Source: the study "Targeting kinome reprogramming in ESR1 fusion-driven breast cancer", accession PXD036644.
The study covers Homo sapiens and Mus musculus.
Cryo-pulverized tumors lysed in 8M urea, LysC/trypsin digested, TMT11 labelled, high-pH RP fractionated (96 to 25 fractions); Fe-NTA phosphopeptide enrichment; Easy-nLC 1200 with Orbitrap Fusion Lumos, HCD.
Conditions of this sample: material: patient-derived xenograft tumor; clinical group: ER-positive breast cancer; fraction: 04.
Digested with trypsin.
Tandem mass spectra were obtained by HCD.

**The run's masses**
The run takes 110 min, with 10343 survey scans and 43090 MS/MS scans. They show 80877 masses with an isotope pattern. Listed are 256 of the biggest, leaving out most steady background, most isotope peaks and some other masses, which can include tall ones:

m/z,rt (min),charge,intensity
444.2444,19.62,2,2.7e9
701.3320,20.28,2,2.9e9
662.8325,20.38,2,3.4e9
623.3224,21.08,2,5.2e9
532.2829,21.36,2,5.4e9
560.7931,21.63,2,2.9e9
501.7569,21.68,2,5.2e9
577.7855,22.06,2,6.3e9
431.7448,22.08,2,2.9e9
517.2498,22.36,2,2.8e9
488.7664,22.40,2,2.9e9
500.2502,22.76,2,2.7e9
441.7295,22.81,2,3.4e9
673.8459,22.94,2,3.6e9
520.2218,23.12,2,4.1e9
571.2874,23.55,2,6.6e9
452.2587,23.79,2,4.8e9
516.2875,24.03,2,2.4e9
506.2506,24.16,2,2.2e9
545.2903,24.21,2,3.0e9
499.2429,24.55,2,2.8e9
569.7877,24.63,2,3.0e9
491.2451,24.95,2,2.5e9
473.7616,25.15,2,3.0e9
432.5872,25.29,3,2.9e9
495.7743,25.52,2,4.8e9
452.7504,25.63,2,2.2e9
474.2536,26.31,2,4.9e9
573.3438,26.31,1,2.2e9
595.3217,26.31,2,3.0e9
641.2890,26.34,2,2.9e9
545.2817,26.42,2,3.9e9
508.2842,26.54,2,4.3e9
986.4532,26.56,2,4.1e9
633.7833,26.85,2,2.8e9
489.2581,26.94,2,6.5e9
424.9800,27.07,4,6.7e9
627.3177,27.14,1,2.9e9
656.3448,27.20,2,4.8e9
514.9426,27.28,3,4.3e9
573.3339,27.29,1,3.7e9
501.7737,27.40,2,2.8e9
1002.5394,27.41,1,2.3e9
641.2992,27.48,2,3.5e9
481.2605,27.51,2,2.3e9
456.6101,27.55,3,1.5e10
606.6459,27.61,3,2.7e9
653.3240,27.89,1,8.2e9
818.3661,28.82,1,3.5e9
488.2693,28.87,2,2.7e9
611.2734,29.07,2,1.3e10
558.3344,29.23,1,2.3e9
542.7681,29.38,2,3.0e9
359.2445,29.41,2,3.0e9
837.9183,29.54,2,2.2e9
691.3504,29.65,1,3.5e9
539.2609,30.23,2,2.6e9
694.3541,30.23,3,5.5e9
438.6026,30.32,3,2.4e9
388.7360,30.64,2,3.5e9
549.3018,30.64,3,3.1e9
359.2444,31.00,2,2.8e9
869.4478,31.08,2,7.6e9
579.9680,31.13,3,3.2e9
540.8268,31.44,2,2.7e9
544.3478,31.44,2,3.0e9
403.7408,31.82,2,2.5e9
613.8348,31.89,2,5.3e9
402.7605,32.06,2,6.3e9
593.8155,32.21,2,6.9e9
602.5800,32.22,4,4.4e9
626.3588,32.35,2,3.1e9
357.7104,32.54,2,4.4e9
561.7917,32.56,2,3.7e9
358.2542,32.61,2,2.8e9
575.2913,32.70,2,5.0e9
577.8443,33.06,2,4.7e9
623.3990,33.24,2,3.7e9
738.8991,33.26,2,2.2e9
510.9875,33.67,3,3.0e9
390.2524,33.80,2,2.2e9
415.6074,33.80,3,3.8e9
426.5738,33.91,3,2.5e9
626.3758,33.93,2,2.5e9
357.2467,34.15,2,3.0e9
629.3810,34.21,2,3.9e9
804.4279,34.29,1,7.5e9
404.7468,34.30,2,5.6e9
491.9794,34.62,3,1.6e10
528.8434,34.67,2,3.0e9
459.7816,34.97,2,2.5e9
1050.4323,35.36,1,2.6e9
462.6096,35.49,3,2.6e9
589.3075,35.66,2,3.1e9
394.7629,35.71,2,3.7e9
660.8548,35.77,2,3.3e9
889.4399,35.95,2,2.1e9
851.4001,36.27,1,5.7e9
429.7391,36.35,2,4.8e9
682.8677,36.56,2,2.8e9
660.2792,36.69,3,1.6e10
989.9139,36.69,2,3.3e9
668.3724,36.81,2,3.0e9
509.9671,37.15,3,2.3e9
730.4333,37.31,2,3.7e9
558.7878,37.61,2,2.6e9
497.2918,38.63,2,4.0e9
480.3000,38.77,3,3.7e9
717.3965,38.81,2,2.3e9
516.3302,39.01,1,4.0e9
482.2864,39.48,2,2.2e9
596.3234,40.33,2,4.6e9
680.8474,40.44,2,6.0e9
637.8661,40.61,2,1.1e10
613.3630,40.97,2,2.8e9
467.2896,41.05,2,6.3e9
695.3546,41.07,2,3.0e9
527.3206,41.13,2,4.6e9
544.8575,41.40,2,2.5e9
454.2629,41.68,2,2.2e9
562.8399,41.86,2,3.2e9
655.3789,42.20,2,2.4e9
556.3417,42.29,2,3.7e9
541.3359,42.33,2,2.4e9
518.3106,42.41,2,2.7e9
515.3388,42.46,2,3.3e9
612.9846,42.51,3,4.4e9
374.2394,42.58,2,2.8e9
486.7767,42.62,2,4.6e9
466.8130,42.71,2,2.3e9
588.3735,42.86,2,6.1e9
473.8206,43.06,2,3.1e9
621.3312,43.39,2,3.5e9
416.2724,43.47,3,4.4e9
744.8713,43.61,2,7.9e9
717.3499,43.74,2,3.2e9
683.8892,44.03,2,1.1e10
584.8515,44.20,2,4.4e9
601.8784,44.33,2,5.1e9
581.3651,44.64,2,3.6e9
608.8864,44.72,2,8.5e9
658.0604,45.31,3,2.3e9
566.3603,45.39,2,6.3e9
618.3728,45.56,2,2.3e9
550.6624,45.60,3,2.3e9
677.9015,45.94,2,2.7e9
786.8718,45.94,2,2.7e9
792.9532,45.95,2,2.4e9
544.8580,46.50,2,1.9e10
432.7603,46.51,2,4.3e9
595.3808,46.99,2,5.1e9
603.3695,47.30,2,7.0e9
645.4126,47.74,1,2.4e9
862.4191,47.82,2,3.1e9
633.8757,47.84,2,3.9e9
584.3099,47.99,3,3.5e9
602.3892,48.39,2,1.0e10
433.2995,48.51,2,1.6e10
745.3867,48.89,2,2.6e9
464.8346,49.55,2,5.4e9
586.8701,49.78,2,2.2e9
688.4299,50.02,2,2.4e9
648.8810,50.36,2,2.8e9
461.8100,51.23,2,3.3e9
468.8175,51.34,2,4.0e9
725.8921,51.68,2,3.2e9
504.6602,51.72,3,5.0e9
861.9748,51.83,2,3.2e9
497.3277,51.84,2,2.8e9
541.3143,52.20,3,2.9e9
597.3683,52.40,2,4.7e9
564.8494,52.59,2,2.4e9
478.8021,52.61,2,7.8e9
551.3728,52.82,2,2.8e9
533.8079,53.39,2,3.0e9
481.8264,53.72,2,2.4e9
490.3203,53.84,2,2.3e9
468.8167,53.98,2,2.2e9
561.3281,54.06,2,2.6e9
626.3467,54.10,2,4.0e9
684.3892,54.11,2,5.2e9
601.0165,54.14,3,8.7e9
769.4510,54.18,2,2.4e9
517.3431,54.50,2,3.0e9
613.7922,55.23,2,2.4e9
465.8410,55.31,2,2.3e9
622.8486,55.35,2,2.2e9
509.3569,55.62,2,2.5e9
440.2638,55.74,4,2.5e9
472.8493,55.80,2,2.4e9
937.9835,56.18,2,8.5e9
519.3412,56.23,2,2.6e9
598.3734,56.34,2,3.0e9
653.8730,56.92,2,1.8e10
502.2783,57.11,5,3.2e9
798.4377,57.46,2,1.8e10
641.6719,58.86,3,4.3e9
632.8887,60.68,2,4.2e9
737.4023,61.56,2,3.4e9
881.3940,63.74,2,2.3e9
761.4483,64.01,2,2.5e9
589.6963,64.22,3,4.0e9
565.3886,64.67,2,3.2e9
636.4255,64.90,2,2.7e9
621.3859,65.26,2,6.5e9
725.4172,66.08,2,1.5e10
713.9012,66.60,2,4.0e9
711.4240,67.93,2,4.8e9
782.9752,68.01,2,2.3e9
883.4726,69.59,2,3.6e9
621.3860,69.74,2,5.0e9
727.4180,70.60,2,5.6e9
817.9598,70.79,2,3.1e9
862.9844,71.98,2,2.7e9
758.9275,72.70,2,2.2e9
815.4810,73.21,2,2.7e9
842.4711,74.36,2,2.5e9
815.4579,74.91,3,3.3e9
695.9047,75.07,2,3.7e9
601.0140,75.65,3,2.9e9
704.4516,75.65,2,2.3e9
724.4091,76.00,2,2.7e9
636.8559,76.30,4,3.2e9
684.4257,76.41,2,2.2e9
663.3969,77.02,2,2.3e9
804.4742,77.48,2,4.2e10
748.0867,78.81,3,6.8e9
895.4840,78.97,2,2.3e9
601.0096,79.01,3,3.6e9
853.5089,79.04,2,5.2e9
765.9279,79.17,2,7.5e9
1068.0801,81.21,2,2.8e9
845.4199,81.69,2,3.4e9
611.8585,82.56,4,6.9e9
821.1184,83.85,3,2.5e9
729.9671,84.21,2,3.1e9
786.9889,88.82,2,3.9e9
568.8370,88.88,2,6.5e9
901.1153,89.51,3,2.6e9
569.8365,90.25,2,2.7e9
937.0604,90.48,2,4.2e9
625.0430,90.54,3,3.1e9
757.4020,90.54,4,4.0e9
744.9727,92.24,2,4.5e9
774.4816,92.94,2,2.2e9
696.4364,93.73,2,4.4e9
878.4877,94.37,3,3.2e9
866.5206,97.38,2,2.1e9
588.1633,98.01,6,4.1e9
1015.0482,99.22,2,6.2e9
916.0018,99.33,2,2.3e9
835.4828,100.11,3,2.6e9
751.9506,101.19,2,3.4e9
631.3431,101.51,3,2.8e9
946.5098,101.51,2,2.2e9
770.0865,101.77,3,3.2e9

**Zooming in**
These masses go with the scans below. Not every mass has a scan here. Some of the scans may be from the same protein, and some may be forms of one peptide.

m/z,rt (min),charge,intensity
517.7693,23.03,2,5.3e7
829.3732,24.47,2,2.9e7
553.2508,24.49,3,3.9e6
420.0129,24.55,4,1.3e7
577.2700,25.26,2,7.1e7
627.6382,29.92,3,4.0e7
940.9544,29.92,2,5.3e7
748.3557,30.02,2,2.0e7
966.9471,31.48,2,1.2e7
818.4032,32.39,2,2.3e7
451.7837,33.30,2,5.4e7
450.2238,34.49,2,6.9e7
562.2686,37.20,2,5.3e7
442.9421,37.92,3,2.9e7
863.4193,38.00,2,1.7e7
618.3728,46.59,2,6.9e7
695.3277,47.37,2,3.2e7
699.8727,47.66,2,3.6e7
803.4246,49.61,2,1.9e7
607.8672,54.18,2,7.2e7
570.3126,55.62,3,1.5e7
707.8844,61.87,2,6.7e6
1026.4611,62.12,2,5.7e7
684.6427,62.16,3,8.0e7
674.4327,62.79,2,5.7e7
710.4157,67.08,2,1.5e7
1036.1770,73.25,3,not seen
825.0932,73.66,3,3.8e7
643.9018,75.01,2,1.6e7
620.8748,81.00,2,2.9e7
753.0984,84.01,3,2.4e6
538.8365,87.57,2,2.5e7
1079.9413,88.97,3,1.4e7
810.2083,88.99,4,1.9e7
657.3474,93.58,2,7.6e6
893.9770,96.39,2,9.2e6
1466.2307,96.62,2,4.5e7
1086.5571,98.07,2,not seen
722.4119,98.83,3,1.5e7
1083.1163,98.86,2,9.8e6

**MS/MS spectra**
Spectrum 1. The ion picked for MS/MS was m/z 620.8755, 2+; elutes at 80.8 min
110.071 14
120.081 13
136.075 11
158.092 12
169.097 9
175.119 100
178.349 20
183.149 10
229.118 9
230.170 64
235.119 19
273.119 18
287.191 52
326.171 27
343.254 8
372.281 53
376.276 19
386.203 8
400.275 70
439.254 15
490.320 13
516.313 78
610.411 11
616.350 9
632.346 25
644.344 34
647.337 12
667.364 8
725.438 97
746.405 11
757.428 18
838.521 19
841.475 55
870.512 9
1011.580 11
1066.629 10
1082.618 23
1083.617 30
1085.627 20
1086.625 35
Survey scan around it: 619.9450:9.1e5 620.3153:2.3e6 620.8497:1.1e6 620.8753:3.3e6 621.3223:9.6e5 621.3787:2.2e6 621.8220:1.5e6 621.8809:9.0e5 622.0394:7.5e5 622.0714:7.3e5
Labelled peaks:
mz,ion
175.119,y1
516.313,y4
841.475,y7
287.191,b1
400.275,b2
610.411,b4
725.438,b5
838.521,b6
1066.629,b8
158.092,y1-NH3
273.119,y2-NH3
386.203,y3-NH3
372.281,a2
229.118,int LD
326.171,int PLD
439.254,int IPLD
667.364,int PLDLLD
230.170,tag ion
ID: (tmt)-GIPLDLLDR
Certainty: 70%
Close rivals: (tmt)-GIPIDLLDR (30%)
Source protein: RuvB-like 1 (RUVBL1, Q9Y265, Homo sapiens) (or a close relative)

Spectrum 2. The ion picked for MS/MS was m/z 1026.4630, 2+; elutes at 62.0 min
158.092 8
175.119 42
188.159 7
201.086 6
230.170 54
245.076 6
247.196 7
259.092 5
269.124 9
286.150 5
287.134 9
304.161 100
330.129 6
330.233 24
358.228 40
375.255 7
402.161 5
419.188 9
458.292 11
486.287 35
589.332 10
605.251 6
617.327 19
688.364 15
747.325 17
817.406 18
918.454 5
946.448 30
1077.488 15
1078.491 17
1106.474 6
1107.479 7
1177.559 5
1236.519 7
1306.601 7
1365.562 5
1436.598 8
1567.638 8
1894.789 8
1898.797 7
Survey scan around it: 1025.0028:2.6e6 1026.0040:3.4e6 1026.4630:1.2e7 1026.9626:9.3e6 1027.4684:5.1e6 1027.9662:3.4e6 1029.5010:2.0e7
Labelled peaks:
mz,ion
175.119,y1
304.161,y2
419.188,y3
605.251,y5
747.325,y7
1106.474,y10
358.228,b1
486.287,b2
617.327,b3
688.364,b4
817.406,b5
946.448,b6
1077.488,b7
158.092,y1-NH3
286.150,y2-H2O
287.134,y2-NH3
402.161,y3-NH3
330.233,a1
458.292,a2
589.332,a3
918.454,a6
201.086,int AE
245.076,int ED
259.092,int EE
330.129,int AEE
230.170,tag ion
1078.491,b7 M+1
1107.479,y10 M+1
ID: (tmt)-QQMAEEMVEAAGEDER
Certainty: 99%
Close rivals: -
Source protein: Splicing factor 3B subunit 3 (SF3B3, Q15393, Homo sapiens)

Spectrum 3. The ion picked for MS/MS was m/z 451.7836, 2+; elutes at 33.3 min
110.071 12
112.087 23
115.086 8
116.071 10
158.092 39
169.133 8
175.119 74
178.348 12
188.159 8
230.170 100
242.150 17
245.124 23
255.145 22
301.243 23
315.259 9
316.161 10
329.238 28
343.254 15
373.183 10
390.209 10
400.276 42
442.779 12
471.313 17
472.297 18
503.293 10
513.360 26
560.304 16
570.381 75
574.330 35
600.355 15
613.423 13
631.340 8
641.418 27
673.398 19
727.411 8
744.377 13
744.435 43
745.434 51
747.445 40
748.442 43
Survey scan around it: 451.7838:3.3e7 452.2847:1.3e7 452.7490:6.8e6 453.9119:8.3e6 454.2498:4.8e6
Labelled peaks:
mz,ion
175.119,y1
390.209,y4
503.293,y5
574.330,y6
329.238,b1
400.276,b2
513.360,b3
570.381,b4
641.418,b5
158.092,y1-NH3
245.124,y2-NH3
316.161,y3-NH3
373.183,y4-NH3
301.243,a1
613.423,a5
442.779,precursor-H2O++
242.150,int ALG
112.087,imm. R-NH3
230.170,tag ion
ID: (tmt)-VALGASR
Certainty: 50%
Close rivals: (tmt)-VAIGASR (50%)
Source protein: Dual E2 ubiquitin-conjugating enzyme/E3 ubiquitin-protein ligase BIRC6 (BIRC6, Q9NR09, Homo sapiens) (or a close relative)

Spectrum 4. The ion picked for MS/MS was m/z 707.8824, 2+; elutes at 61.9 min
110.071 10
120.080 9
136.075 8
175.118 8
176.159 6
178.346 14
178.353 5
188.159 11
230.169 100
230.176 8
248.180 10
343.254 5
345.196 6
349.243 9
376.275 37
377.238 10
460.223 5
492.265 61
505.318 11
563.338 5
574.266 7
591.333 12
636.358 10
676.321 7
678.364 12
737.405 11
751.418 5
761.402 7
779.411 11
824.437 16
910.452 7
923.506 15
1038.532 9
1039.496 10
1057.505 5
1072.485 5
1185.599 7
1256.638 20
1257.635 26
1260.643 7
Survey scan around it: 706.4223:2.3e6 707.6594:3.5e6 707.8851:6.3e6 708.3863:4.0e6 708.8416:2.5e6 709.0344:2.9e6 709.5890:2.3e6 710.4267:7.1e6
Labelled peaks:
mz,ion
376.275,y1
505.318,y2
636.358,y3
737.405,y4
824.437,y5
923.506,y6
1038.532,y7
377.238,b1
492.265,b2
591.333,b3
678.364,b4
779.411,b5
910.452,b6
1039.496,b7
761.402,b5-H2O
349.243,a1
563.338,a3
751.418,a5
120.080,imm. F
230.169,tag ion
ID: (tmt)-FDVSTMEK(tmt)
Certainty: 99%
Close rivals: -
Source protein: Transforming growth factor beta-2 proprotein (Tgfb2, P27090, Mus musculus)

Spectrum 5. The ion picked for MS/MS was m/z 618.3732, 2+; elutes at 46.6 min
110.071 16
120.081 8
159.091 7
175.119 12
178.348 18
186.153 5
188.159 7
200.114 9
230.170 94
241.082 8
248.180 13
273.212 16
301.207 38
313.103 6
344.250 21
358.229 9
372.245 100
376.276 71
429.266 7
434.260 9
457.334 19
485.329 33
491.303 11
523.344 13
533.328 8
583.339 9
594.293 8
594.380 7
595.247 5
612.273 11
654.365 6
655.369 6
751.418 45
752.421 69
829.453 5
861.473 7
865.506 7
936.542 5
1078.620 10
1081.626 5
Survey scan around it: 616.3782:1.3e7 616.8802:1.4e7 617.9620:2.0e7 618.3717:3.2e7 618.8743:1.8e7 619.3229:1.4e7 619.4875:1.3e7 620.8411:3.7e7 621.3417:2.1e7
Labelled peaks:
mz,ion
376.276,y1
491.303,y2
654.365,y3
751.418,y4
301.207,b1
372.245,b2
485.329,b3
273.212,a1
344.250,a2
457.334,a3
230.170,tag ion
ID: (tmt)-AAIPYDK(tmt)
Certainty: 99%
Close rivals: -
Source protein: CD302 antigen (Cd302, Q9DCG2, Mus musculus)

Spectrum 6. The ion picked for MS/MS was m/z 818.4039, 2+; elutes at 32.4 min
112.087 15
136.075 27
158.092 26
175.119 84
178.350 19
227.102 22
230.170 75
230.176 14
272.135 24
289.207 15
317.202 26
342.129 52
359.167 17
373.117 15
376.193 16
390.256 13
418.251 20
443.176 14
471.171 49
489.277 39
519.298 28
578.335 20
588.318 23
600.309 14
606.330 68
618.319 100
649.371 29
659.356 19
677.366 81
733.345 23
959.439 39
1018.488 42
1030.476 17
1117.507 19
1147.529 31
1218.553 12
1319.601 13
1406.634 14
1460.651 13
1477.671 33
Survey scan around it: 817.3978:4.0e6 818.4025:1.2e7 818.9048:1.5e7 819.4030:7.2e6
Labelled peaks:
mz,ion
175.119,y1
376.193,y3
489.277,y4
618.319,y5
733.345,y6
959.439,y8
1030.476,y9
1117.507,y10
1218.553,y11
1319.601,y12
317.202,b1
418.251,b2
519.298,b3
606.330,b4
677.366,b5
1018.488,b8
1147.529,b9
158.092,y1-NH3
272.135,y2-NH3
359.167,y3-NH3
600.309,y5-H2O
588.318,b4-H2O
659.356,b5-H2O
289.207,a1
390.256,a2
578.335,a4
649.371,a5
227.102,int PE
342.129,int PED
471.171,int PEDE
112.087,imm. R-NH3
230.170,tag ion
ID: (tmt)-STTSAPEDEISNR
Certainty: 99%
Close rivals: -
Source protein: PRKC apoptosis WT1 regulator protein (Pawr, Q925B0, Mus musculus)

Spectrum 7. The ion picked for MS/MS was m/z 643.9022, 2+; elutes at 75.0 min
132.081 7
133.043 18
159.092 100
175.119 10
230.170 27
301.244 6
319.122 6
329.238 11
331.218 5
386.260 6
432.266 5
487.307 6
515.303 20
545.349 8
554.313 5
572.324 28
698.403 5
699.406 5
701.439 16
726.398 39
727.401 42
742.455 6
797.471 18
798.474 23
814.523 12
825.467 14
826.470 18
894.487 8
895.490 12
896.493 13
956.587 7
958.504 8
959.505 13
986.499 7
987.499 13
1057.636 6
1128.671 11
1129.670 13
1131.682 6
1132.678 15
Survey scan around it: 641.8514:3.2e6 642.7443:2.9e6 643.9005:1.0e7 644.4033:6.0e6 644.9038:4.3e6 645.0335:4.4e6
Labelled peaks:
mz,ion
175.119,y1
742.455,y7
956.587,y9
331.218,b1
432.266,b2
545.349,b3
701.439,b5
814.523,b6
230.170,tag ion
ID: (tmt)-TTLVGLLNAR
Certainty: 85%
Close rivals: -
Source protein: Nuclear cap-binding protein subunit 1 (NCBP1, Q09161, Homo sapiens)

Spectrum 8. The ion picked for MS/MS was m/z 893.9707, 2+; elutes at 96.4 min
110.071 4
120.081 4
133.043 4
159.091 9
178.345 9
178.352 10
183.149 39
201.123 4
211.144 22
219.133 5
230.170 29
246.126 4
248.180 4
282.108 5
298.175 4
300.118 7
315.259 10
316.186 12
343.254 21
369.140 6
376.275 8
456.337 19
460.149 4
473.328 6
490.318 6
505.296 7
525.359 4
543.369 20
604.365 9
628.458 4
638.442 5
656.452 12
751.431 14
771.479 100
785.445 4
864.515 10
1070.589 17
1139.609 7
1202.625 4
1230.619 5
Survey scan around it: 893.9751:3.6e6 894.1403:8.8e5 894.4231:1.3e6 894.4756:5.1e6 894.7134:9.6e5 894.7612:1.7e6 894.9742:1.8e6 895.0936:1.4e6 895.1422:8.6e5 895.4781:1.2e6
Labelled peaks:
mz,ion
219.133,y2
316.186,y3
343.254,b1
456.337,b2
543.369,b3
656.452,b4
771.479,b5
1070.589,b8
1230.619,b9
201.123,y2-H2O
298.175,y3-H2O
525.359,b3-H2O
638.442,b4-H2O
315.259,a1
628.458,a4
1202.625,a9
183.149,int PL-CO
211.144,int PL
282.108,int DPS-H2O
300.118,int DPS
460.149,int PSDC(cam)
133.043,imm. C(cam)
230.170,tag ion
ID: (tmt)-IISLDPSDC(cam)LQPLS
Certainty: 99%
Close rivals: -
Source protein: Splicing factor 3B subunit 3 (SF3B3, Q15393, Homo sapiens)

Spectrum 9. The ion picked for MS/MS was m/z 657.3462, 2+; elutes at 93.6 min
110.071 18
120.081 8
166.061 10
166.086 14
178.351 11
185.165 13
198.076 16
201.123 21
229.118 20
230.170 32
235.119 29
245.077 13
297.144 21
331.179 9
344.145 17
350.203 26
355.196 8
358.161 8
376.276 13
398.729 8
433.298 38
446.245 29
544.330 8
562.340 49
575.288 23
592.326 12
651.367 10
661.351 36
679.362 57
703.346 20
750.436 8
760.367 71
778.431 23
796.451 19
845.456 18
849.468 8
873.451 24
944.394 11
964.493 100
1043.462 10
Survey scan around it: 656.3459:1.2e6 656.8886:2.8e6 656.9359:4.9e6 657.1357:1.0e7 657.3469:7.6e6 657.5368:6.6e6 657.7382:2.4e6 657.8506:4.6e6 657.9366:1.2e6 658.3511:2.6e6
Labelled peaks:
mz,ion
166.086,y1
350.203,y3
592.326,b4
679.362,b5
778.431,b6
849.468,b7
964.493,b8
661.351,b5-H2O
651.367,a5
750.436,a6
120.081,imm. F
230.170,tag ion
ID: (tmt)-GFTGSVADLAF
Certainty: 99%
Close rivals: -
Source protein: Enhancer of mRNA-decapping protein 4 (EDC4, Q6P2E9, Homo sapiens)

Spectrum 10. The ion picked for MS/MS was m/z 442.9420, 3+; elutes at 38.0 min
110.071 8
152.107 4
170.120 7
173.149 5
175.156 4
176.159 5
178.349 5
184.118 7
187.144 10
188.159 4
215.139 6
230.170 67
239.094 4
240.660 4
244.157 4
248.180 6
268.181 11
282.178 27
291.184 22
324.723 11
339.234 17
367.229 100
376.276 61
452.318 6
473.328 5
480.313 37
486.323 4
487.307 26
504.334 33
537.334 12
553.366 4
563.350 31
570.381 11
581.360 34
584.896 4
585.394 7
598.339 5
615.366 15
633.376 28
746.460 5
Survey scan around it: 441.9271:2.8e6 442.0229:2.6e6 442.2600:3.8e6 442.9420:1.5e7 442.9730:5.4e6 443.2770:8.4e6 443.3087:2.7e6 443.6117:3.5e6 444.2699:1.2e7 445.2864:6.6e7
Labelled peaks:
mz,ion
376.276,y1
504.334,y2
633.376,y3
746.460,y4
367.229,b1
184.118,b1++
480.313,b2
240.660,b2++
581.360,b3
291.184,b3++
486.323,y2-H2O
487.307,y2-NH3
244.157,y2-NH3++
615.366,y3-H2O
563.350,b3-H2O
282.178,b3-H2O++
339.234,a1
452.318,a2
553.366,a3
187.144,int LT-CO
215.139,int LT
110.071,imm. H
230.170,tag ion
ID: (tmt)-HLTIEQK(tmt)
Certainty: 99%
Close rivals: -
Source protein: Pyruvate dehydrogenase phosphatase regulatory subunit, mitochondrial (PDPR, Q8NCN5, Homo sapiens)

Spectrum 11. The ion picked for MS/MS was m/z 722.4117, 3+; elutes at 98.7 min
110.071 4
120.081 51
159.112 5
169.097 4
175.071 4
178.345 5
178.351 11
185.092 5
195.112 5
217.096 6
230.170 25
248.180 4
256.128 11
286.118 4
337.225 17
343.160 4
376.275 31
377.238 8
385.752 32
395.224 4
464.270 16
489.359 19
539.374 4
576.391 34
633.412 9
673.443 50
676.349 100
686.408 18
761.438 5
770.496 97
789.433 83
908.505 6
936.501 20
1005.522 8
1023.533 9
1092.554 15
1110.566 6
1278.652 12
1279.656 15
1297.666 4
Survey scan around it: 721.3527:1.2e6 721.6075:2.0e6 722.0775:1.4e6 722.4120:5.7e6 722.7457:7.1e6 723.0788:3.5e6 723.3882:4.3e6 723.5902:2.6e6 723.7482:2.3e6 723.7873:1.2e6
Labelled peaks:
mz,ion
376.275,y1
489.359,y2
576.391,y3
673.443,y4
337.225,y4++
770.496,y5
385.752,y5++
377.238,b1
464.270,b2
676.349,b4
789.433,b5
936.501,b6
1023.533,b7
1110.566,b8
1005.522,b7-H2O
1092.554,b8-H2O
1278.652,b10-H2O
761.438,a5
908.505,a6
175.071,int SS
185.092,int SP
195.112,int PP
120.081,imm. F
230.170,tag ion
1279.656,b10-H2O M+1
ID: (tmt)-FSPDIFSSVSVPPSLK(tmt)
Certainty: 99%
Close rivals: -
Source protein: Enhancer of mRNA-decapping protein 4 (EDC4, Q6P2E9, Homo sapiens)

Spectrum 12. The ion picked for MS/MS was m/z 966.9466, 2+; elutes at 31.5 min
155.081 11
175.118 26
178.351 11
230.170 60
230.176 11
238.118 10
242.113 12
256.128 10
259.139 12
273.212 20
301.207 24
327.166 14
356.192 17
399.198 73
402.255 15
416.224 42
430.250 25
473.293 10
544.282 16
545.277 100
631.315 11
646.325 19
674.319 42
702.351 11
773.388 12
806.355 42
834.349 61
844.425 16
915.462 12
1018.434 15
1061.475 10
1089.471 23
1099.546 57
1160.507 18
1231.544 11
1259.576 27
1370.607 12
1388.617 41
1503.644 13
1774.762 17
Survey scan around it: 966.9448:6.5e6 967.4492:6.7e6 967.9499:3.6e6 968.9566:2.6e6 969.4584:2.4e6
Labelled peaks:
mz,ion
175.118,y1
416.224,y4
544.282,y6
631.315,y7
702.351,y8
773.388,y9
844.425,y10
915.462,y11
1099.546,y13
1259.576,y14
1388.617,y15
1503.644,y16
301.207,b1
430.250,b2
545.277,b3
674.319,b4
834.349,b5
1018.434,b7
1089.471,b8
1160.507,b9
1231.544,b10
399.198,y4-NH3
1370.607,y15-H2O
273.212,a1
402.255,a2
646.325,a4
806.355,a5
1061.475,a8
155.081,int PG
238.118,int PSA-H2O
242.113,int PGS
256.128,int PSA
327.166,int PSAA
230.170,tag ion
ID: (tmt)-AEDEC(cam)PSAAAASGAPGSR
Certainty: 99%
Close rivals: -
Source protein: PRKC apoptosis WT1 regulator protein (Pawr, Q925B0, Mus musculus)

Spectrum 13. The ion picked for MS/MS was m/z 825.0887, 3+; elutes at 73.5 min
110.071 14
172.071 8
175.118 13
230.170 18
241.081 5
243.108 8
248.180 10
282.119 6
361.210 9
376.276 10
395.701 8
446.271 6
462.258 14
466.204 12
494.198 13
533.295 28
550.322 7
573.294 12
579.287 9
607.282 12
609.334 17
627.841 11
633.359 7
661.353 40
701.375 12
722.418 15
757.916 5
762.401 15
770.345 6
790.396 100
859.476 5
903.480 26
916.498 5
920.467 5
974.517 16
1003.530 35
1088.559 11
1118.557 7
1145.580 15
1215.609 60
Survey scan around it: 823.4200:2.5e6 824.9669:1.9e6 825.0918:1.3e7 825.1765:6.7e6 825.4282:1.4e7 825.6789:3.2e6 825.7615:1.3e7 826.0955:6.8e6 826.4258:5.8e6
Labelled peaks:
mz,ion
175.118,y1
446.271,y4
609.334,y5
722.418,y6
859.476,y7
916.498,y8
1003.530,y9
1118.557,y10
1215.609,y11
361.210,b1
462.258,b2
533.295,b3
661.353,b4
790.396,b5
903.480,b6
974.517,b7
1088.559,b8
1145.580,b9
633.359,a4
762.401,a5
172.071,int NG
243.108,int ANG
282.119,int SGH
494.198,int PDSGH
607.282,int PDSGHL
110.071,imm. H
230.170,tag ion
ID: (tmt)-MTAQELANGIPDSGHLYASIR
Certainty: 90%
Close rivals: -
Source protein: Presequence protease, mitochondrial (PITRM1, Q5JRX3, Homo sapiens)

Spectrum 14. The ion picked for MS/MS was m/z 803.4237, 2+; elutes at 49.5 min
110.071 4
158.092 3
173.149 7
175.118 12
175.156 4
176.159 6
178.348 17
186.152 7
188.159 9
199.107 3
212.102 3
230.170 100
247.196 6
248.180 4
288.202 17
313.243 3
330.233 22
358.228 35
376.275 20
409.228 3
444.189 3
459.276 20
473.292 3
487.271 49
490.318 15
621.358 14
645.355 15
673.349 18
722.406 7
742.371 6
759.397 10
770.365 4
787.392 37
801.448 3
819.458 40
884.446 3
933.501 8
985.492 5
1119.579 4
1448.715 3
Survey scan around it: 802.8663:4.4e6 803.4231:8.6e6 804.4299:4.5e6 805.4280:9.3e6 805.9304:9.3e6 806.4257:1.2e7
Labelled peaks:
mz,ion
376.275,y1
490.318,y2
621.358,y3
722.406,y4
819.458,y5
933.501,y6
1119.579,y7
358.228,b1
487.271,b2
673.349,b3
787.392,b4
884.446,b5
985.492,b6
473.292,y2-NH3
801.448,y5-H2O
770.365,b4-NH3
330.233,a1
459.276,a2
645.355,a3
759.397,a4
199.107,int PT
212.102,int NP
444.189,int NPTM
230.170,tag ion
ID: (tmt)-QEWNPTMNK(tmt)
Certainty: 99%
Close rivals: -
Source protein: Biorientation of chromosomes in cell division protein 1 (BOD1, Q96IK1, Homo sapiens)

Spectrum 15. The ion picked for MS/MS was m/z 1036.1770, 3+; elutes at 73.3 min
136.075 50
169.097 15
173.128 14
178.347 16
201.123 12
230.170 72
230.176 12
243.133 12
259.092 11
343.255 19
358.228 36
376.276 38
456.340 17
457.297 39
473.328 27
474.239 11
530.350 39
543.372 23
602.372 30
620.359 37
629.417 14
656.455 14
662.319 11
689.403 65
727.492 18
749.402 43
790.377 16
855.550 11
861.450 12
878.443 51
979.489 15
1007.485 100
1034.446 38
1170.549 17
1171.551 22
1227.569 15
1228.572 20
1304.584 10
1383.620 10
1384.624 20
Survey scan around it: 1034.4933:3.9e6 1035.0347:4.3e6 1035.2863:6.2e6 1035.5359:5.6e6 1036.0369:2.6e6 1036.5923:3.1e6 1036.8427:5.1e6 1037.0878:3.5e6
Labelled peaks:
mz,ion
376.276,y1
473.328,y2
530.350,y3
629.417,y4
474.239,b2
662.319,b4
790.377,b5
1034.446,b7
230.170,tag ion
ID: (tmt)-EDSTQEDVTSMPALENAATEEVGPK(tmt)
Certainty: 90%
Close rivals: -
Source protein: Trafficking protein particle complex subunit 12 (Trappc12, Q8K2L8, Mus musculus)

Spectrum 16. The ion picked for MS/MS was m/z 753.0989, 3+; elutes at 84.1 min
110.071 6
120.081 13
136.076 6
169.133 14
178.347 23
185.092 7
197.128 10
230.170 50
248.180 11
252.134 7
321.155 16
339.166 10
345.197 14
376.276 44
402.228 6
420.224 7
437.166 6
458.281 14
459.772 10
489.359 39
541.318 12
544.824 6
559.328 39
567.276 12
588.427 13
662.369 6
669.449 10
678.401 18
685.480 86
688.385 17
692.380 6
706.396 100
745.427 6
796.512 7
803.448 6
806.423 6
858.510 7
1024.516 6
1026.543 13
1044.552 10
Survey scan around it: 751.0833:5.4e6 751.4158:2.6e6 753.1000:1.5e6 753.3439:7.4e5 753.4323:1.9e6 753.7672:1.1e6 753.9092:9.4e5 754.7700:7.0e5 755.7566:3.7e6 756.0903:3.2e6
Labelled peaks:
mz,ion
376.276,y1
489.359,y2
588.427,y3
685.480,y4
345.197,b1
458.281,b2
559.328,b3
706.396,b4
803.448,b5
1044.552,b8
796.512,y5-NH3
541.318,b3-H2O
688.385,b4-H2O
1026.543,b8-H2O
678.401,a4
169.133,int PV-CO
197.128,int PV
252.134,int PPG
339.166,int PPGS
567.276,int PPGSVE
120.081,imm. F
230.170,tag ion
ID: (tmt)-DITFPPGSVEATQPVLK(tmt)
Certainty: 99%
Close rivals: -
Source protein: AT-rich interactive domain-containing protein 1A (ARID1A, O14497, Homo sapiens)

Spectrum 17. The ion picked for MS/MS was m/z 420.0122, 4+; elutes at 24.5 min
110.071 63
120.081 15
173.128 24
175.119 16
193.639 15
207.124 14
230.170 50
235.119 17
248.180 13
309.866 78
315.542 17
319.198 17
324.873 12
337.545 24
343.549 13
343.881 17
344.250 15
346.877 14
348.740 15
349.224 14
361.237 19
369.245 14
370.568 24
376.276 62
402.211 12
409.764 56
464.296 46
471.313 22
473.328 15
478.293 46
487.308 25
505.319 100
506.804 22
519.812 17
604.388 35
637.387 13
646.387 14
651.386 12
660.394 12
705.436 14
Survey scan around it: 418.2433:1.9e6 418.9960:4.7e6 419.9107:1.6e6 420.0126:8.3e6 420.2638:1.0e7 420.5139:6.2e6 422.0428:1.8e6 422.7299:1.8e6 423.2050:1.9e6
Labelled peaks:
mz,ion
376.276,y1
505.319,y2
604.388,y3
705.436,y4
646.387,y9++
193.639,b1++
324.873,b6+++
651.386,b9++
487.308,y2-H2O
637.387,y9-H2O++
361.237,b4-NH3++
409.764,b5-NH3++
478.293,b6-NH3++
207.124,int PH-CO
235.119,int PH
110.071,imm. H
230.170,tag ion
ID: (tmt)-RPVRPHTVEK(tmt)
Certainty: 99%
Close rivals: -
Source protein: Presequence protease, mitochondrial (PITRM1, Q5JRX3, Homo sapiens)

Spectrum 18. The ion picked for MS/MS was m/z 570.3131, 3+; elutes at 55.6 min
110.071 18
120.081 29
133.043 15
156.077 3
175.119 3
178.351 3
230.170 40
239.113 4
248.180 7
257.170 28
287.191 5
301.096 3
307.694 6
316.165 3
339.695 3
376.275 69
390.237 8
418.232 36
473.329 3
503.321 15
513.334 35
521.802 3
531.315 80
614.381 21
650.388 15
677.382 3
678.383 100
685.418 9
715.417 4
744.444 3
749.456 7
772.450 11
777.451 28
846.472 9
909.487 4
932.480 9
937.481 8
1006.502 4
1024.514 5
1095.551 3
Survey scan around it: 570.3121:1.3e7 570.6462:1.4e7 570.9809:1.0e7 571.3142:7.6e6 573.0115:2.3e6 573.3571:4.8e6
Labelled peaks:
mz,ion
376.275,y1
513.334,y2
257.170,y2++
614.381,y3
307.694,y3++
685.418,y4
772.450,y5
932.480,y6
287.191,b1
418.232,b2
531.315,b3
678.383,b4
777.451,b5
937.481,b6
1024.514,b7
1095.551,b8
1006.502,b7-H2O
390.237,a2
503.321,a3
650.388,a4
749.456,a5
909.487,a6
239.113,int TH
110.071,imm. H
120.081,imm. F
133.043,imm. C(cam)
230.170,tag ion
ID: (tmt)-GMIFVC(cam)SATHK(tmt)
Certainty: 99%
Close rivals: -
Source protein: Splicing factor 3B subunit 3 (SF3B3, Q15393, Homo sapiens)

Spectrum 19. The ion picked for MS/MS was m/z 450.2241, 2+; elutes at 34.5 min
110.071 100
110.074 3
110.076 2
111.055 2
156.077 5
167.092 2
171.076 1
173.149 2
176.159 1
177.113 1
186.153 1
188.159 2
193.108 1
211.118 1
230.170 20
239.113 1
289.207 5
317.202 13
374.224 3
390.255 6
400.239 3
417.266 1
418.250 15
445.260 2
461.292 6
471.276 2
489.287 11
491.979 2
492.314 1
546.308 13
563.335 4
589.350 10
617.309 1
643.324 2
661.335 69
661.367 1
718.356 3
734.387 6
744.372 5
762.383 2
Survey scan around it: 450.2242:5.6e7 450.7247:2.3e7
Labelled peaks: no assignments
ID: unidentified

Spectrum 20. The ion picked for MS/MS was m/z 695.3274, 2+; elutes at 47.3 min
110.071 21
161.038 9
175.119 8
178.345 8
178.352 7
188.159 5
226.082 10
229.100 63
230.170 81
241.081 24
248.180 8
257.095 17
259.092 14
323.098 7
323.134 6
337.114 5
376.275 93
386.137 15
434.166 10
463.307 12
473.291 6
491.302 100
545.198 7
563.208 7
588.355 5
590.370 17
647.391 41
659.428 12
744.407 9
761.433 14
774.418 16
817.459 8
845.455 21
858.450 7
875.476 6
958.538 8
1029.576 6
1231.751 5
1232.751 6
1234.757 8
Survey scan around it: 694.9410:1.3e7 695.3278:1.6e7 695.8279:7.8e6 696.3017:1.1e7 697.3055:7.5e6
Labelled peaks: no assignments
ID: none found
Seems to contain ions of: (tmt)-GSLTEGALAHSGNPVSK(tmt) [z=3] - y1 376.275, y2 463.307, b4 588.355, y4 659.428, b6 774.418, b7 845.455, b8 958.538, b9 1029.576

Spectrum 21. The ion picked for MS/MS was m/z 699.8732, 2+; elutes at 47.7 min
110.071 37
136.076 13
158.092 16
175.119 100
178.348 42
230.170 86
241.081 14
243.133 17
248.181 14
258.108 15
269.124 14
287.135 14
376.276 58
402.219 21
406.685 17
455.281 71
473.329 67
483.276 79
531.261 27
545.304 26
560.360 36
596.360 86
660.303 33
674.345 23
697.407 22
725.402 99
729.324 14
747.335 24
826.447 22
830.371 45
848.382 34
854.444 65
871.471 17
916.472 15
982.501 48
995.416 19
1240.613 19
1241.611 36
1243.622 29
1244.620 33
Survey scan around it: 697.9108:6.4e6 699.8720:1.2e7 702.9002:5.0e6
Labelled peaks:
mz,ion
175.119,y1
545.304,y4
674.345,y5
916.472,y7
483.276,b3
596.360,b4
725.402,b5
854.444,b6
982.501,b7
158.092,y1-NH3
287.135,y2-NH3
455.281,a3
697.407,a5
826.447,a6
243.133,int LE
258.108,int EQ
230.170,tag ion
ID: (tmt)-D(-h2o)GVLEEQIER
Certainty: 55%
Close rivals: -
Source protein: Nuclear cap-binding protein subunit 1 (NCBP1, Q09161, Homo sapiens), if the peptide is right

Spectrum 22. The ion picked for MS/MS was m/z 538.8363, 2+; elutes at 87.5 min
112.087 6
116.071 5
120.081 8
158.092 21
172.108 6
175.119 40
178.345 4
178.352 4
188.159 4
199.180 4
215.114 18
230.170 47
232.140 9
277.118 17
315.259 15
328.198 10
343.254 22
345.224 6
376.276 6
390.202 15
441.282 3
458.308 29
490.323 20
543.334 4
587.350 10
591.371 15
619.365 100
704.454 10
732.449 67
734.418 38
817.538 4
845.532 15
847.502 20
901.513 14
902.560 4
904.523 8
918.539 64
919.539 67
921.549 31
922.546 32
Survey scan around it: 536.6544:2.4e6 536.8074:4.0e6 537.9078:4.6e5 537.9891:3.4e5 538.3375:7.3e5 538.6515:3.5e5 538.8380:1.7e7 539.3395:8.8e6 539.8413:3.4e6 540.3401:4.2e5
Labelled peaks:
mz,ion
175.119,y1
232.140,y2
345.224,y3
458.308,y4
587.350,y5
734.418,y6
343.254,b1
490.323,b2
619.365,b3
732.449,b4
845.532,b5
902.560,b6
158.092,y1-NH3
215.114,y2-NH3
328.198,y3-NH3
441.282,y4-NH3
315.259,a1
591.371,a3
704.454,a4
817.538,a5
277.118,int FE
390.202,int FEL
112.087,imm. R-NH3
120.081,imm. F
230.170,tag ion
ID: (tmt)-LFELLGR
Certainty: 99%
Close rivals: -
Source protein: Actin nucleation-promoting factor WAS (Was, P70315, Mus musculus)

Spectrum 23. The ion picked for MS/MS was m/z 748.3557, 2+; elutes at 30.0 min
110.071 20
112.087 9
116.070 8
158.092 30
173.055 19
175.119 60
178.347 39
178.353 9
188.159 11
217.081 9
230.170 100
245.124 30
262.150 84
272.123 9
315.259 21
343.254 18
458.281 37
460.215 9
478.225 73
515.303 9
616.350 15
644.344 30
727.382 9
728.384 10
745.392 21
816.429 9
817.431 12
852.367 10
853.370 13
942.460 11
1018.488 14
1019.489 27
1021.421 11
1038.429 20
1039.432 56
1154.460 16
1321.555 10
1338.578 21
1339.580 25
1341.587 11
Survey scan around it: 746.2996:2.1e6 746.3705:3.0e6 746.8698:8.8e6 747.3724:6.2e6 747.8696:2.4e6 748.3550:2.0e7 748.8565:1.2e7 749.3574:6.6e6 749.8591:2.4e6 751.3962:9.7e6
Labelled peaks:
mz,ion
175.119,y1
262.150,y2
478.225,y4
852.367,y8
1038.429,y10
343.254,b1
458.281,b2
515.303,b3
644.344,b4
745.392,b5
816.429,b6
1018.488,b8
158.092,y1-NH3
245.124,y2-NH3
460.215,y4-H2O
727.382,b5-H2O
315.259,a1
616.350,a4
173.055,int DG
217.081,int SE
112.087,imm. R-NH3
230.170,tag ion
ID: (tmt)-LDGETASDSESR
Certainty: 99%
Close rivals: -
Source protein: Phosphatidate cytidylyltransferase 2 (Cds2, Q99L43, Mus musculus)

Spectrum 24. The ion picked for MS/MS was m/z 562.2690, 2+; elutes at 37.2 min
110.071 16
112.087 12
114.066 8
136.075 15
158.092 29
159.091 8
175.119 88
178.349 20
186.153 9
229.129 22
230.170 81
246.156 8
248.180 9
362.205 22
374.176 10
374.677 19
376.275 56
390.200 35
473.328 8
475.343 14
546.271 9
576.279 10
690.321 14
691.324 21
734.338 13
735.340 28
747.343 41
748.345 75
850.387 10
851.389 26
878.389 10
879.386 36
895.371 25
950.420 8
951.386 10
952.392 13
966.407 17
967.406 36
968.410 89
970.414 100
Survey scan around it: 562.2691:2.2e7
Labelled peaks:
mz,ion
175.119,y1
246.156,y2
734.338,y6
390.200,b1
576.279,b2
690.321,b3
747.343,b4
878.389,b5
158.092,y1-NH3
229.129,y2-NH3
362.205,a1
850.387,a5
112.087,imm. R-NH3
159.091,imm. W
230.170,tag ion
ID: (tmt)-C(cam)WNGMAR
Certainty: 99%
Close rivals: -
Source protein: Glypican-1 (GPC1, P35052, Homo sapiens)

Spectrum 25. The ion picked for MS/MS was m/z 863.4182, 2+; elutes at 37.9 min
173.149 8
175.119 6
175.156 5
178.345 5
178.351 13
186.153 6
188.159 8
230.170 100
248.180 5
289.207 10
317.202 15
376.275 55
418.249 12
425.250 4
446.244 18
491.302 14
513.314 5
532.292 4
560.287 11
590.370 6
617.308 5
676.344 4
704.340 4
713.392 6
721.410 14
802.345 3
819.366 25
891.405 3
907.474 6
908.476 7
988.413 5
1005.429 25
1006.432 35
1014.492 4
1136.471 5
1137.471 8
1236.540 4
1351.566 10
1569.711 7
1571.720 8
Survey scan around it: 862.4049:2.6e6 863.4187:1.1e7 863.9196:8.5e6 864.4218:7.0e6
Labelled peaks:
mz,ion
376.275,y1
491.302,y2
590.370,y3
721.410,y4
907.474,y6
317.202,b1
446.244,b2
560.287,b3
617.308,b4
704.340,b5
819.366,b6
1005.429,b8
1136.471,b9
802.345,b6-NH3
988.413,b8-NH3
289.207,a1
418.249,a2
532.292,a3
676.344,a5
230.170,tag ion
908.476,y6 M+1
ID: (tmt)-SENGSDADMVDK(tmt)
Certainty: 99%
Close rivals: -
Source protein: Zinc finger matrin-type protein 4 (ZMAT4, Q9H898, Homo sapiens)

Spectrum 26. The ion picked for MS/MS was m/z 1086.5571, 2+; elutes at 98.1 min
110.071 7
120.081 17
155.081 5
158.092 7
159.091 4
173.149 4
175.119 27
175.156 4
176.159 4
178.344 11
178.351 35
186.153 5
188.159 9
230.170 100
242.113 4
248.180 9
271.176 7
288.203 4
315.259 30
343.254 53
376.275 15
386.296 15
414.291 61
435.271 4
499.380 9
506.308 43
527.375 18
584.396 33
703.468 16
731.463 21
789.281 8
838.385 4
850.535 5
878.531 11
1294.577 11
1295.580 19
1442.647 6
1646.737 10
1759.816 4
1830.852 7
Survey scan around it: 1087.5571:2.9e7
Labelled peaks:
mz,ion
175.119,y1
288.203,y2
435.271,y3
506.308,y4
838.385,y7
1294.577,y12
343.254,b1
414.291,b2
527.375,b3
584.396,b4
731.463,b5
878.531,b6
158.092,y1-NH3
271.176,y2-NH3
315.259,a1
386.296,a2
499.380,a3
703.468,a5
850.535,a6
155.081,int PG
242.113,int PGS
120.081,imm. F
230.170,tag ion
ID: (tmt)-LAIGFFPGSSQGC(cam)DAFLR
Certainty: 99%
Close rivals: -
Source protein: Lysine-specific demethylase 4B (KDM4B, O94953, Homo sapiens)

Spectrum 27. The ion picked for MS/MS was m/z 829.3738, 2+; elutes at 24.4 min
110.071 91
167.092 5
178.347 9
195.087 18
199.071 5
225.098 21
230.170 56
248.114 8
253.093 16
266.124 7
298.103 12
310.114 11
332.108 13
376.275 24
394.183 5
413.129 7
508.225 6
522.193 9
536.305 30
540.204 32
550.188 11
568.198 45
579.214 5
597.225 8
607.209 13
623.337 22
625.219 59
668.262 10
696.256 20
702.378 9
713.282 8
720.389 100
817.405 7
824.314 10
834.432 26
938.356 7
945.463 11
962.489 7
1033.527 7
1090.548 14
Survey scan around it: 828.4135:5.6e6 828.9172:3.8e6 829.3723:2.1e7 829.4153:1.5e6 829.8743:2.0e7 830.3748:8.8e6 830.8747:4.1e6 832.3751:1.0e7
Labelled peaks:
mz,ion
376.275,y1
536.305,y2
623.337,y3
720.389,y4
834.432,y5
962.489,y6
1033.527,y7
1090.548,y8
568.198,b5
625.219,b6
696.256,b7
824.314,b8
938.356,b9
702.378,y4-H2O
817.405,y5-NH3
945.463,y6-NH3
298.103,b3-H2O
413.129,b4-H2O
550.188,b5-H2O
607.209,b6-H2O
540.204,a5
597.225,a6
668.262,a7
167.092,int HG-CO
195.087,int HG
225.098,int DH-CO
253.093,int DH
266.124,int HGA
310.114,int DHG
332.108,int SED
394.183,int HGAQ
110.071,imm. H
230.170,tag ion
ID: (ac)-GSEDHGAQNPSC(cam)K(tmt)
Certainty: 99%
Close rivals: -
Source protein: Lysine-specific demethylase 4B (KDM4B, O94953, Homo sapiens)

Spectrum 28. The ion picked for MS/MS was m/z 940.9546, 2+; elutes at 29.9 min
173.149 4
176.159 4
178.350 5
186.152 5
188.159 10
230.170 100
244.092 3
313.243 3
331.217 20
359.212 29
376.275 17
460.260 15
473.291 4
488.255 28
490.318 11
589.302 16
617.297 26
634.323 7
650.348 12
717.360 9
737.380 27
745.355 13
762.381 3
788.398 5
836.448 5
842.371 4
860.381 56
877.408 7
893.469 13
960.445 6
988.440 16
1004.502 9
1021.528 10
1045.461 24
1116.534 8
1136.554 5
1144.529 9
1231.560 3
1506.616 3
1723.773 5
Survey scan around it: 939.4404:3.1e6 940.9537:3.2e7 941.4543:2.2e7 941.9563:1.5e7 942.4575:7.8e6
Labelled peaks:
mz,ion
376.275,y1
490.318,y2
650.348,y3
737.380,y4
836.448,y5
893.469,y6
1021.528,y7
1136.554,y8
359.212,b1
488.255,b2
617.297,b3
745.355,b4
860.381,b5
988.440,b6
1045.461,b7
1144.529,b8
1231.560,b9
473.291,y2-NH3
1004.502,y7-NH3
842.371,b5-H2O
331.217,a1
460.260,a2
589.302,a3
717.360,a4
960.445,a6
1116.534,a8
244.092,int QD
230.170,tag ion
ID: (tmt)-EEEQDQGVSC(cam)NK(tmt)
Certainty: 99%
Close rivals: -
Source protein: AT-rich interactive domain-containing protein 1A (ARID1A, O14497, Homo sapiens)

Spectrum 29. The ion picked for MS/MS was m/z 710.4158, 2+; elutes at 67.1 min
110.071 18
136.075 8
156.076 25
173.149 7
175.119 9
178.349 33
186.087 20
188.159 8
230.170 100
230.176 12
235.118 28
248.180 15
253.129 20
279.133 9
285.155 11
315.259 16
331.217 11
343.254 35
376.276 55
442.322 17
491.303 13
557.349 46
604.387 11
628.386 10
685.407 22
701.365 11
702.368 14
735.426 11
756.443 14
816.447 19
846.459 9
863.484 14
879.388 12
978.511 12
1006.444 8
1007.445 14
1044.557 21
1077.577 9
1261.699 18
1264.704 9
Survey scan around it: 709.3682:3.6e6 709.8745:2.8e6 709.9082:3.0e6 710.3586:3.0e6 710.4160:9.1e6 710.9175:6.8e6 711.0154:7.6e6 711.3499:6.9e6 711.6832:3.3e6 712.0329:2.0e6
Labelled peaks:
mz,ion
376.276,y1
491.303,y2
604.387,y3
735.426,y4
863.484,y5
978.511,y6
1077.577,y7
343.254,b1
442.322,b2
557.349,b3
685.407,b4
816.447,b5
1044.557,b7
846.459,y5-NH3
315.259,a1
230.170,tag ion
ID: (tmt)-LVDQMIDK(tmt)
Certainty: 99%
Close rivals: -
Source protein: Protein diaphanous homolog 1 (Diaph1, O08808, Mus musculus)

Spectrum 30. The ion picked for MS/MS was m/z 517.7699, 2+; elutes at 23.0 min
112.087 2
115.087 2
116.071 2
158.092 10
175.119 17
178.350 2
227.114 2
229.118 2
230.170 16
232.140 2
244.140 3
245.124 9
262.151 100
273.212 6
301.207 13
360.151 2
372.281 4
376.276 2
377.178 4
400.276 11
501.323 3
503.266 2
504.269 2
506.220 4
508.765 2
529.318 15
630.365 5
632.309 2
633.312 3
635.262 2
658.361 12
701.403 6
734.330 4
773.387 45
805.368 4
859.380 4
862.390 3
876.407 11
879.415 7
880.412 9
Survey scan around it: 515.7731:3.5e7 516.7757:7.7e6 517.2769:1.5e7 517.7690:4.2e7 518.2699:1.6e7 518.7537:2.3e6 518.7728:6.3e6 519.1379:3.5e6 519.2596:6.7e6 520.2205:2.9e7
Labelled peaks:
mz,ion
175.119,y1
262.151,y2
377.178,y3
506.220,y4
635.262,y5
734.330,y6
301.207,b1
400.276,b2
529.318,b3
658.361,b4
773.387,b5
158.092,y1-NH3
244.140,y2-H2O
245.124,y2-NH3
360.151,y3-NH3
273.212,a1
372.281,a2
501.323,a3
630.365,a4
508.765,precursor-H2O++
229.118,int VE
112.087,imm. R-NH3
230.170,tag ion
ID: (tmt)-AVEEDSR
Certainty: 99%
Close rivals: -
Source protein: Dual E2 ubiquitin-conjugating enzyme/E3 ubiquitin-protein ligase BIRC6 (BIRC6, Q9NR09, Homo sapiens)

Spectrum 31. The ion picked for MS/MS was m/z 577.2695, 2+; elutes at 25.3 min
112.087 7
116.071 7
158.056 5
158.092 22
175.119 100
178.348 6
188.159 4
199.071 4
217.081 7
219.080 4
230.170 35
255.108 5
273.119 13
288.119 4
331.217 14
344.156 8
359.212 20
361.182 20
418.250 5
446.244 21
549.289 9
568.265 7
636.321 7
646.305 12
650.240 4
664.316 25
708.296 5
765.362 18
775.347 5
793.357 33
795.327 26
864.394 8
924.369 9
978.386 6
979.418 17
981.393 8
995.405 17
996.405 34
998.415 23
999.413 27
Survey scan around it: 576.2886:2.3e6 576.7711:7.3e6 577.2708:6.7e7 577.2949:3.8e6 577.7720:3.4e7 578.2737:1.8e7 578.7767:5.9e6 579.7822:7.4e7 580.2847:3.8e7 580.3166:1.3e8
Labelled peaks:
mz,ion
175.119,y1
361.182,y3
708.296,y6
795.327,y7
359.212,b1
446.244,b2
664.316,b4
793.357,b5
864.394,b6
979.418,b7
158.092,y1-NH3
273.119,y2-NH3
344.156,y3-NH3
646.305,b4-H2O
775.347,b5-H2O
331.217,a1
418.250,a2
549.289,a3
636.321,a4
765.362,a5
568.265,precursor-H2O++
199.071,int SE-H2O
217.081,int SE
219.080,int SM
288.119,int SEA
112.087,imm. R-NH3
230.170,tag ion
ID: (tmt)-ESMSEADR
Certainty: 99%
Close rivals: -
Source protein: Histone-lysine N-methyltransferase EHMT1 (EHMT1, Q9H9B1, Homo sapiens)

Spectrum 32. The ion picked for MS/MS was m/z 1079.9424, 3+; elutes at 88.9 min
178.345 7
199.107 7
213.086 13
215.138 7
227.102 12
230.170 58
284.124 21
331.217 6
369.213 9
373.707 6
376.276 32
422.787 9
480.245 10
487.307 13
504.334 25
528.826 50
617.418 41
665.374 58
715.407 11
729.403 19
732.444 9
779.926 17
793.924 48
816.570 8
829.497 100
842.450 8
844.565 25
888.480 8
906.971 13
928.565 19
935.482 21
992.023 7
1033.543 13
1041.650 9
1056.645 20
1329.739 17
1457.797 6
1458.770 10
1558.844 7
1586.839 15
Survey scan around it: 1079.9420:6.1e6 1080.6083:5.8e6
Labelled peaks:
mz,ion
376.276,y1
504.334,y2
617.418,y3
732.444,y4
829.497,y5
928.565,y6
1041.650,y7
331.217,b1
487.307,b3
844.565,b4
422.787,b4++
1056.645,b6
528.826,b6++
1329.739,b9
665.374,b9++
1457.797,b10
729.403,b10++
1586.839,b11
793.924,b11++
842.450,b12++
906.971,b13++
935.482,b14++
992.023,b15++
1033.543,b16-H2O++
816.570,a4
1558.844,a11
199.107,int EP-CO
213.086,int PD
215.138,int LT
227.102,int EP
284.124,int PDA
230.170,tag ion
ID: (tmt)-TGVK(tmt)PDASDQEPEGLTLLVPDIQK(tmt)
Certainty: 99%
Close rivals: -
Source protein: Dual E2 ubiquitin-conjugating enzyme/E3 ubiquitin-protein ligase BIRC6 (BIRC6, Q9NR09, Homo sapiens)

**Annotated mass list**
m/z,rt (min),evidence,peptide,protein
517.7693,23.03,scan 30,(tmt)-AVEEDSR,BIRC6
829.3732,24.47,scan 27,(ac)-GSEDHGAQNPSC(cam)K(tmt),KDM4B
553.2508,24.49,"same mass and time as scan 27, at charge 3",(ac)-GSEDHGAQNPSC(cam)K(tmt),KDM4B
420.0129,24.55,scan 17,(tmt)-RPVRPHTVEK(tmt),PITRM1
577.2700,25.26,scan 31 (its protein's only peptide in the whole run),(tmt)-ESMSEADR,EHMT1 (rests on one peptide)
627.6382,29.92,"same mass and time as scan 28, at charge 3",(tmt)-EEEQDQGVSC(cam)NK(tmt),ARID1A
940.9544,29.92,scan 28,(tmt)-EEEQDQGVSC(cam)NK(tmt),ARID1A
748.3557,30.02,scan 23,(tmt)-LDGETASDSESR,Cds2
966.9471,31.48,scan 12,(tmt)-AEDEC(cam)PSAAAASGAPGSR,Pawr
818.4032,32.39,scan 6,(tmt)-STTSAPEDEISNR,Pawr
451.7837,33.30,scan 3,(tmt)-VALGASR (I or L uncertain),BIRC6 (or a close relative)
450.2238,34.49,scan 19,unassigned,-
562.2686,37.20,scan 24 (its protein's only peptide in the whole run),(tmt)-C(cam)WNGMAR,GPC1 (rests on one peptide)
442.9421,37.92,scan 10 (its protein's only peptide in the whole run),(tmt)-HLTIEQK(tmt),PDPR (rests on one peptide)
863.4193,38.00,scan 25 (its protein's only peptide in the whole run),(tmt)-SENGSDADMVDK(tmt),ZMAT4 (rests on one peptide)
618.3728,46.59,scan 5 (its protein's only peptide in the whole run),(tmt)-AAIPYDK(tmt),Cd302 (rests on one peptide)
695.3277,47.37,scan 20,unassigned,-
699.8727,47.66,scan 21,(tmt)-D(-h2o)GVLEEQIER (uncertain),"NCBP1, if the peptide is right"
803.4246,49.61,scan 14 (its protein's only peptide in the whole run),(tmt)-QEWNPTMNK(tmt),BOD1 (rests on one peptide)
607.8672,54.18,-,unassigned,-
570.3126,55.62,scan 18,(tmt)-GMIFVC(cam)SATHK(tmt),SF3B3
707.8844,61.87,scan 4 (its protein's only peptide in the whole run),(tmt)-FDVSTMEK(tmt),Tgfb2 (rests on one peptide)
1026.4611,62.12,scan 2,(tmt)-QQMAEEMVEAAGEDER,SF3B3
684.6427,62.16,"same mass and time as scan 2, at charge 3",(tmt)-QQMAEEMVEAAGEDER,SF3B3
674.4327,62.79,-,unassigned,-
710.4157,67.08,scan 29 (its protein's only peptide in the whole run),(tmt)-LVDQMIDK(tmt),Diaph1 (rests on one peptide)
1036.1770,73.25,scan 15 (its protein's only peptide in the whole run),(tmt)-EDSTQEDVTSMPALENAATEEVGPK(tmt),Trappc12 (rests on one peptide)
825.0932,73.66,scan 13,(tmt)-MTAQELANGIPDSGHLYASIR,PITRM1
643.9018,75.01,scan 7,(tmt)-TTLVGLLNAR,NCBP1
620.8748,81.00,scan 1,(tmt)-GIPLDLLDR (I or L uncertain),RUVBL1 (or a close relative)
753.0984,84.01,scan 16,(tmt)-DITFPPGSVEATQPVLK(tmt),ARID1A
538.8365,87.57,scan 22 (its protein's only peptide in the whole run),(tmt)-LFELLGR,Was (rests on one peptide)
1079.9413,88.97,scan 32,(tmt)-TGVK(tmt)PDASDQEPEGLTLLVPDIQK(tmt),BIRC6
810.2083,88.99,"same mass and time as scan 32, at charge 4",(tmt)-TGVK(tmt)PDASDQEPEGLTLLVPDIQK(tmt),BIRC6
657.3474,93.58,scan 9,(tmt)-GFTGSVADLAF,EDC4
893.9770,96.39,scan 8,(tmt)-IISLDPSDC(cam)LQPLS,SF3B3
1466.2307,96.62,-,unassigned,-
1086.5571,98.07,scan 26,(tmt)-LAIGFFPGSSQGC(cam)DAFLR,KDM4B
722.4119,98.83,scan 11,(tmt)-FSPDIFSSVSVPPSLK(tmt),EDC4
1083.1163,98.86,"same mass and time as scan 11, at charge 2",(tmt)-FSPDIFSSVSVPPSLK(tmt),EDC4

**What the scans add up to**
- Scans 2, 8 and 18: 3 peptides of Splicing factor 3B subunit 3 (SF3B3, Q15393, Homo sapiens). These scans cover residues 284-294, 616-629 and 817-832 of its 1217 residues.
- Scans 3, 30 and 32: 3 peptides of Dual E2 ubiquitin-conjugating enzyme/E3 ubiquitin-protein ligase BIRC6 (BIRC6, Q9NR09, Homo sapiens). These scans cover residues 1963-1969, 1996-2002 and 4460-4483 of its 4857 residues. 1 of the peptides could also come from a close relative.
- Scans 6 and 12: 2 peptides of PRKC apoptosis WT1 regulator protein (Pawr, Q925B0, Mus musculus). These scans cover residues 100-117 and 221-233 of its 333 residues.
- Scans 9 and 11: 2 peptides of Enhancer of mRNA-decapping protein 4 (EDC4, Q6P2E9, Homo sapiens). These scans cover residues 174-184 and 396-411 of its 1401 residues.
- Scans 13 and 17: 2 peptides of Presequence protease, mitochondrial (PITRM1, Q5JRX3, Homo sapiens). These scans cover residues 705-725 and 811-820 of its 1037 residues.
- Scans 16 and 28: 2 peptides of AT-rich interactive domain-containing protein 1A (ARID1A, O14497, Homo sapiens). These scans cover residues 1638-1654 and 2034-2045 of its 2285 residues.
- Scans 26 and 27: 2 peptides of Lysine-specific demethylase 4B (KDM4B, O94953, Homo sapiens). These scans cover residues 2-14 and 223-240 of its 1096 residues.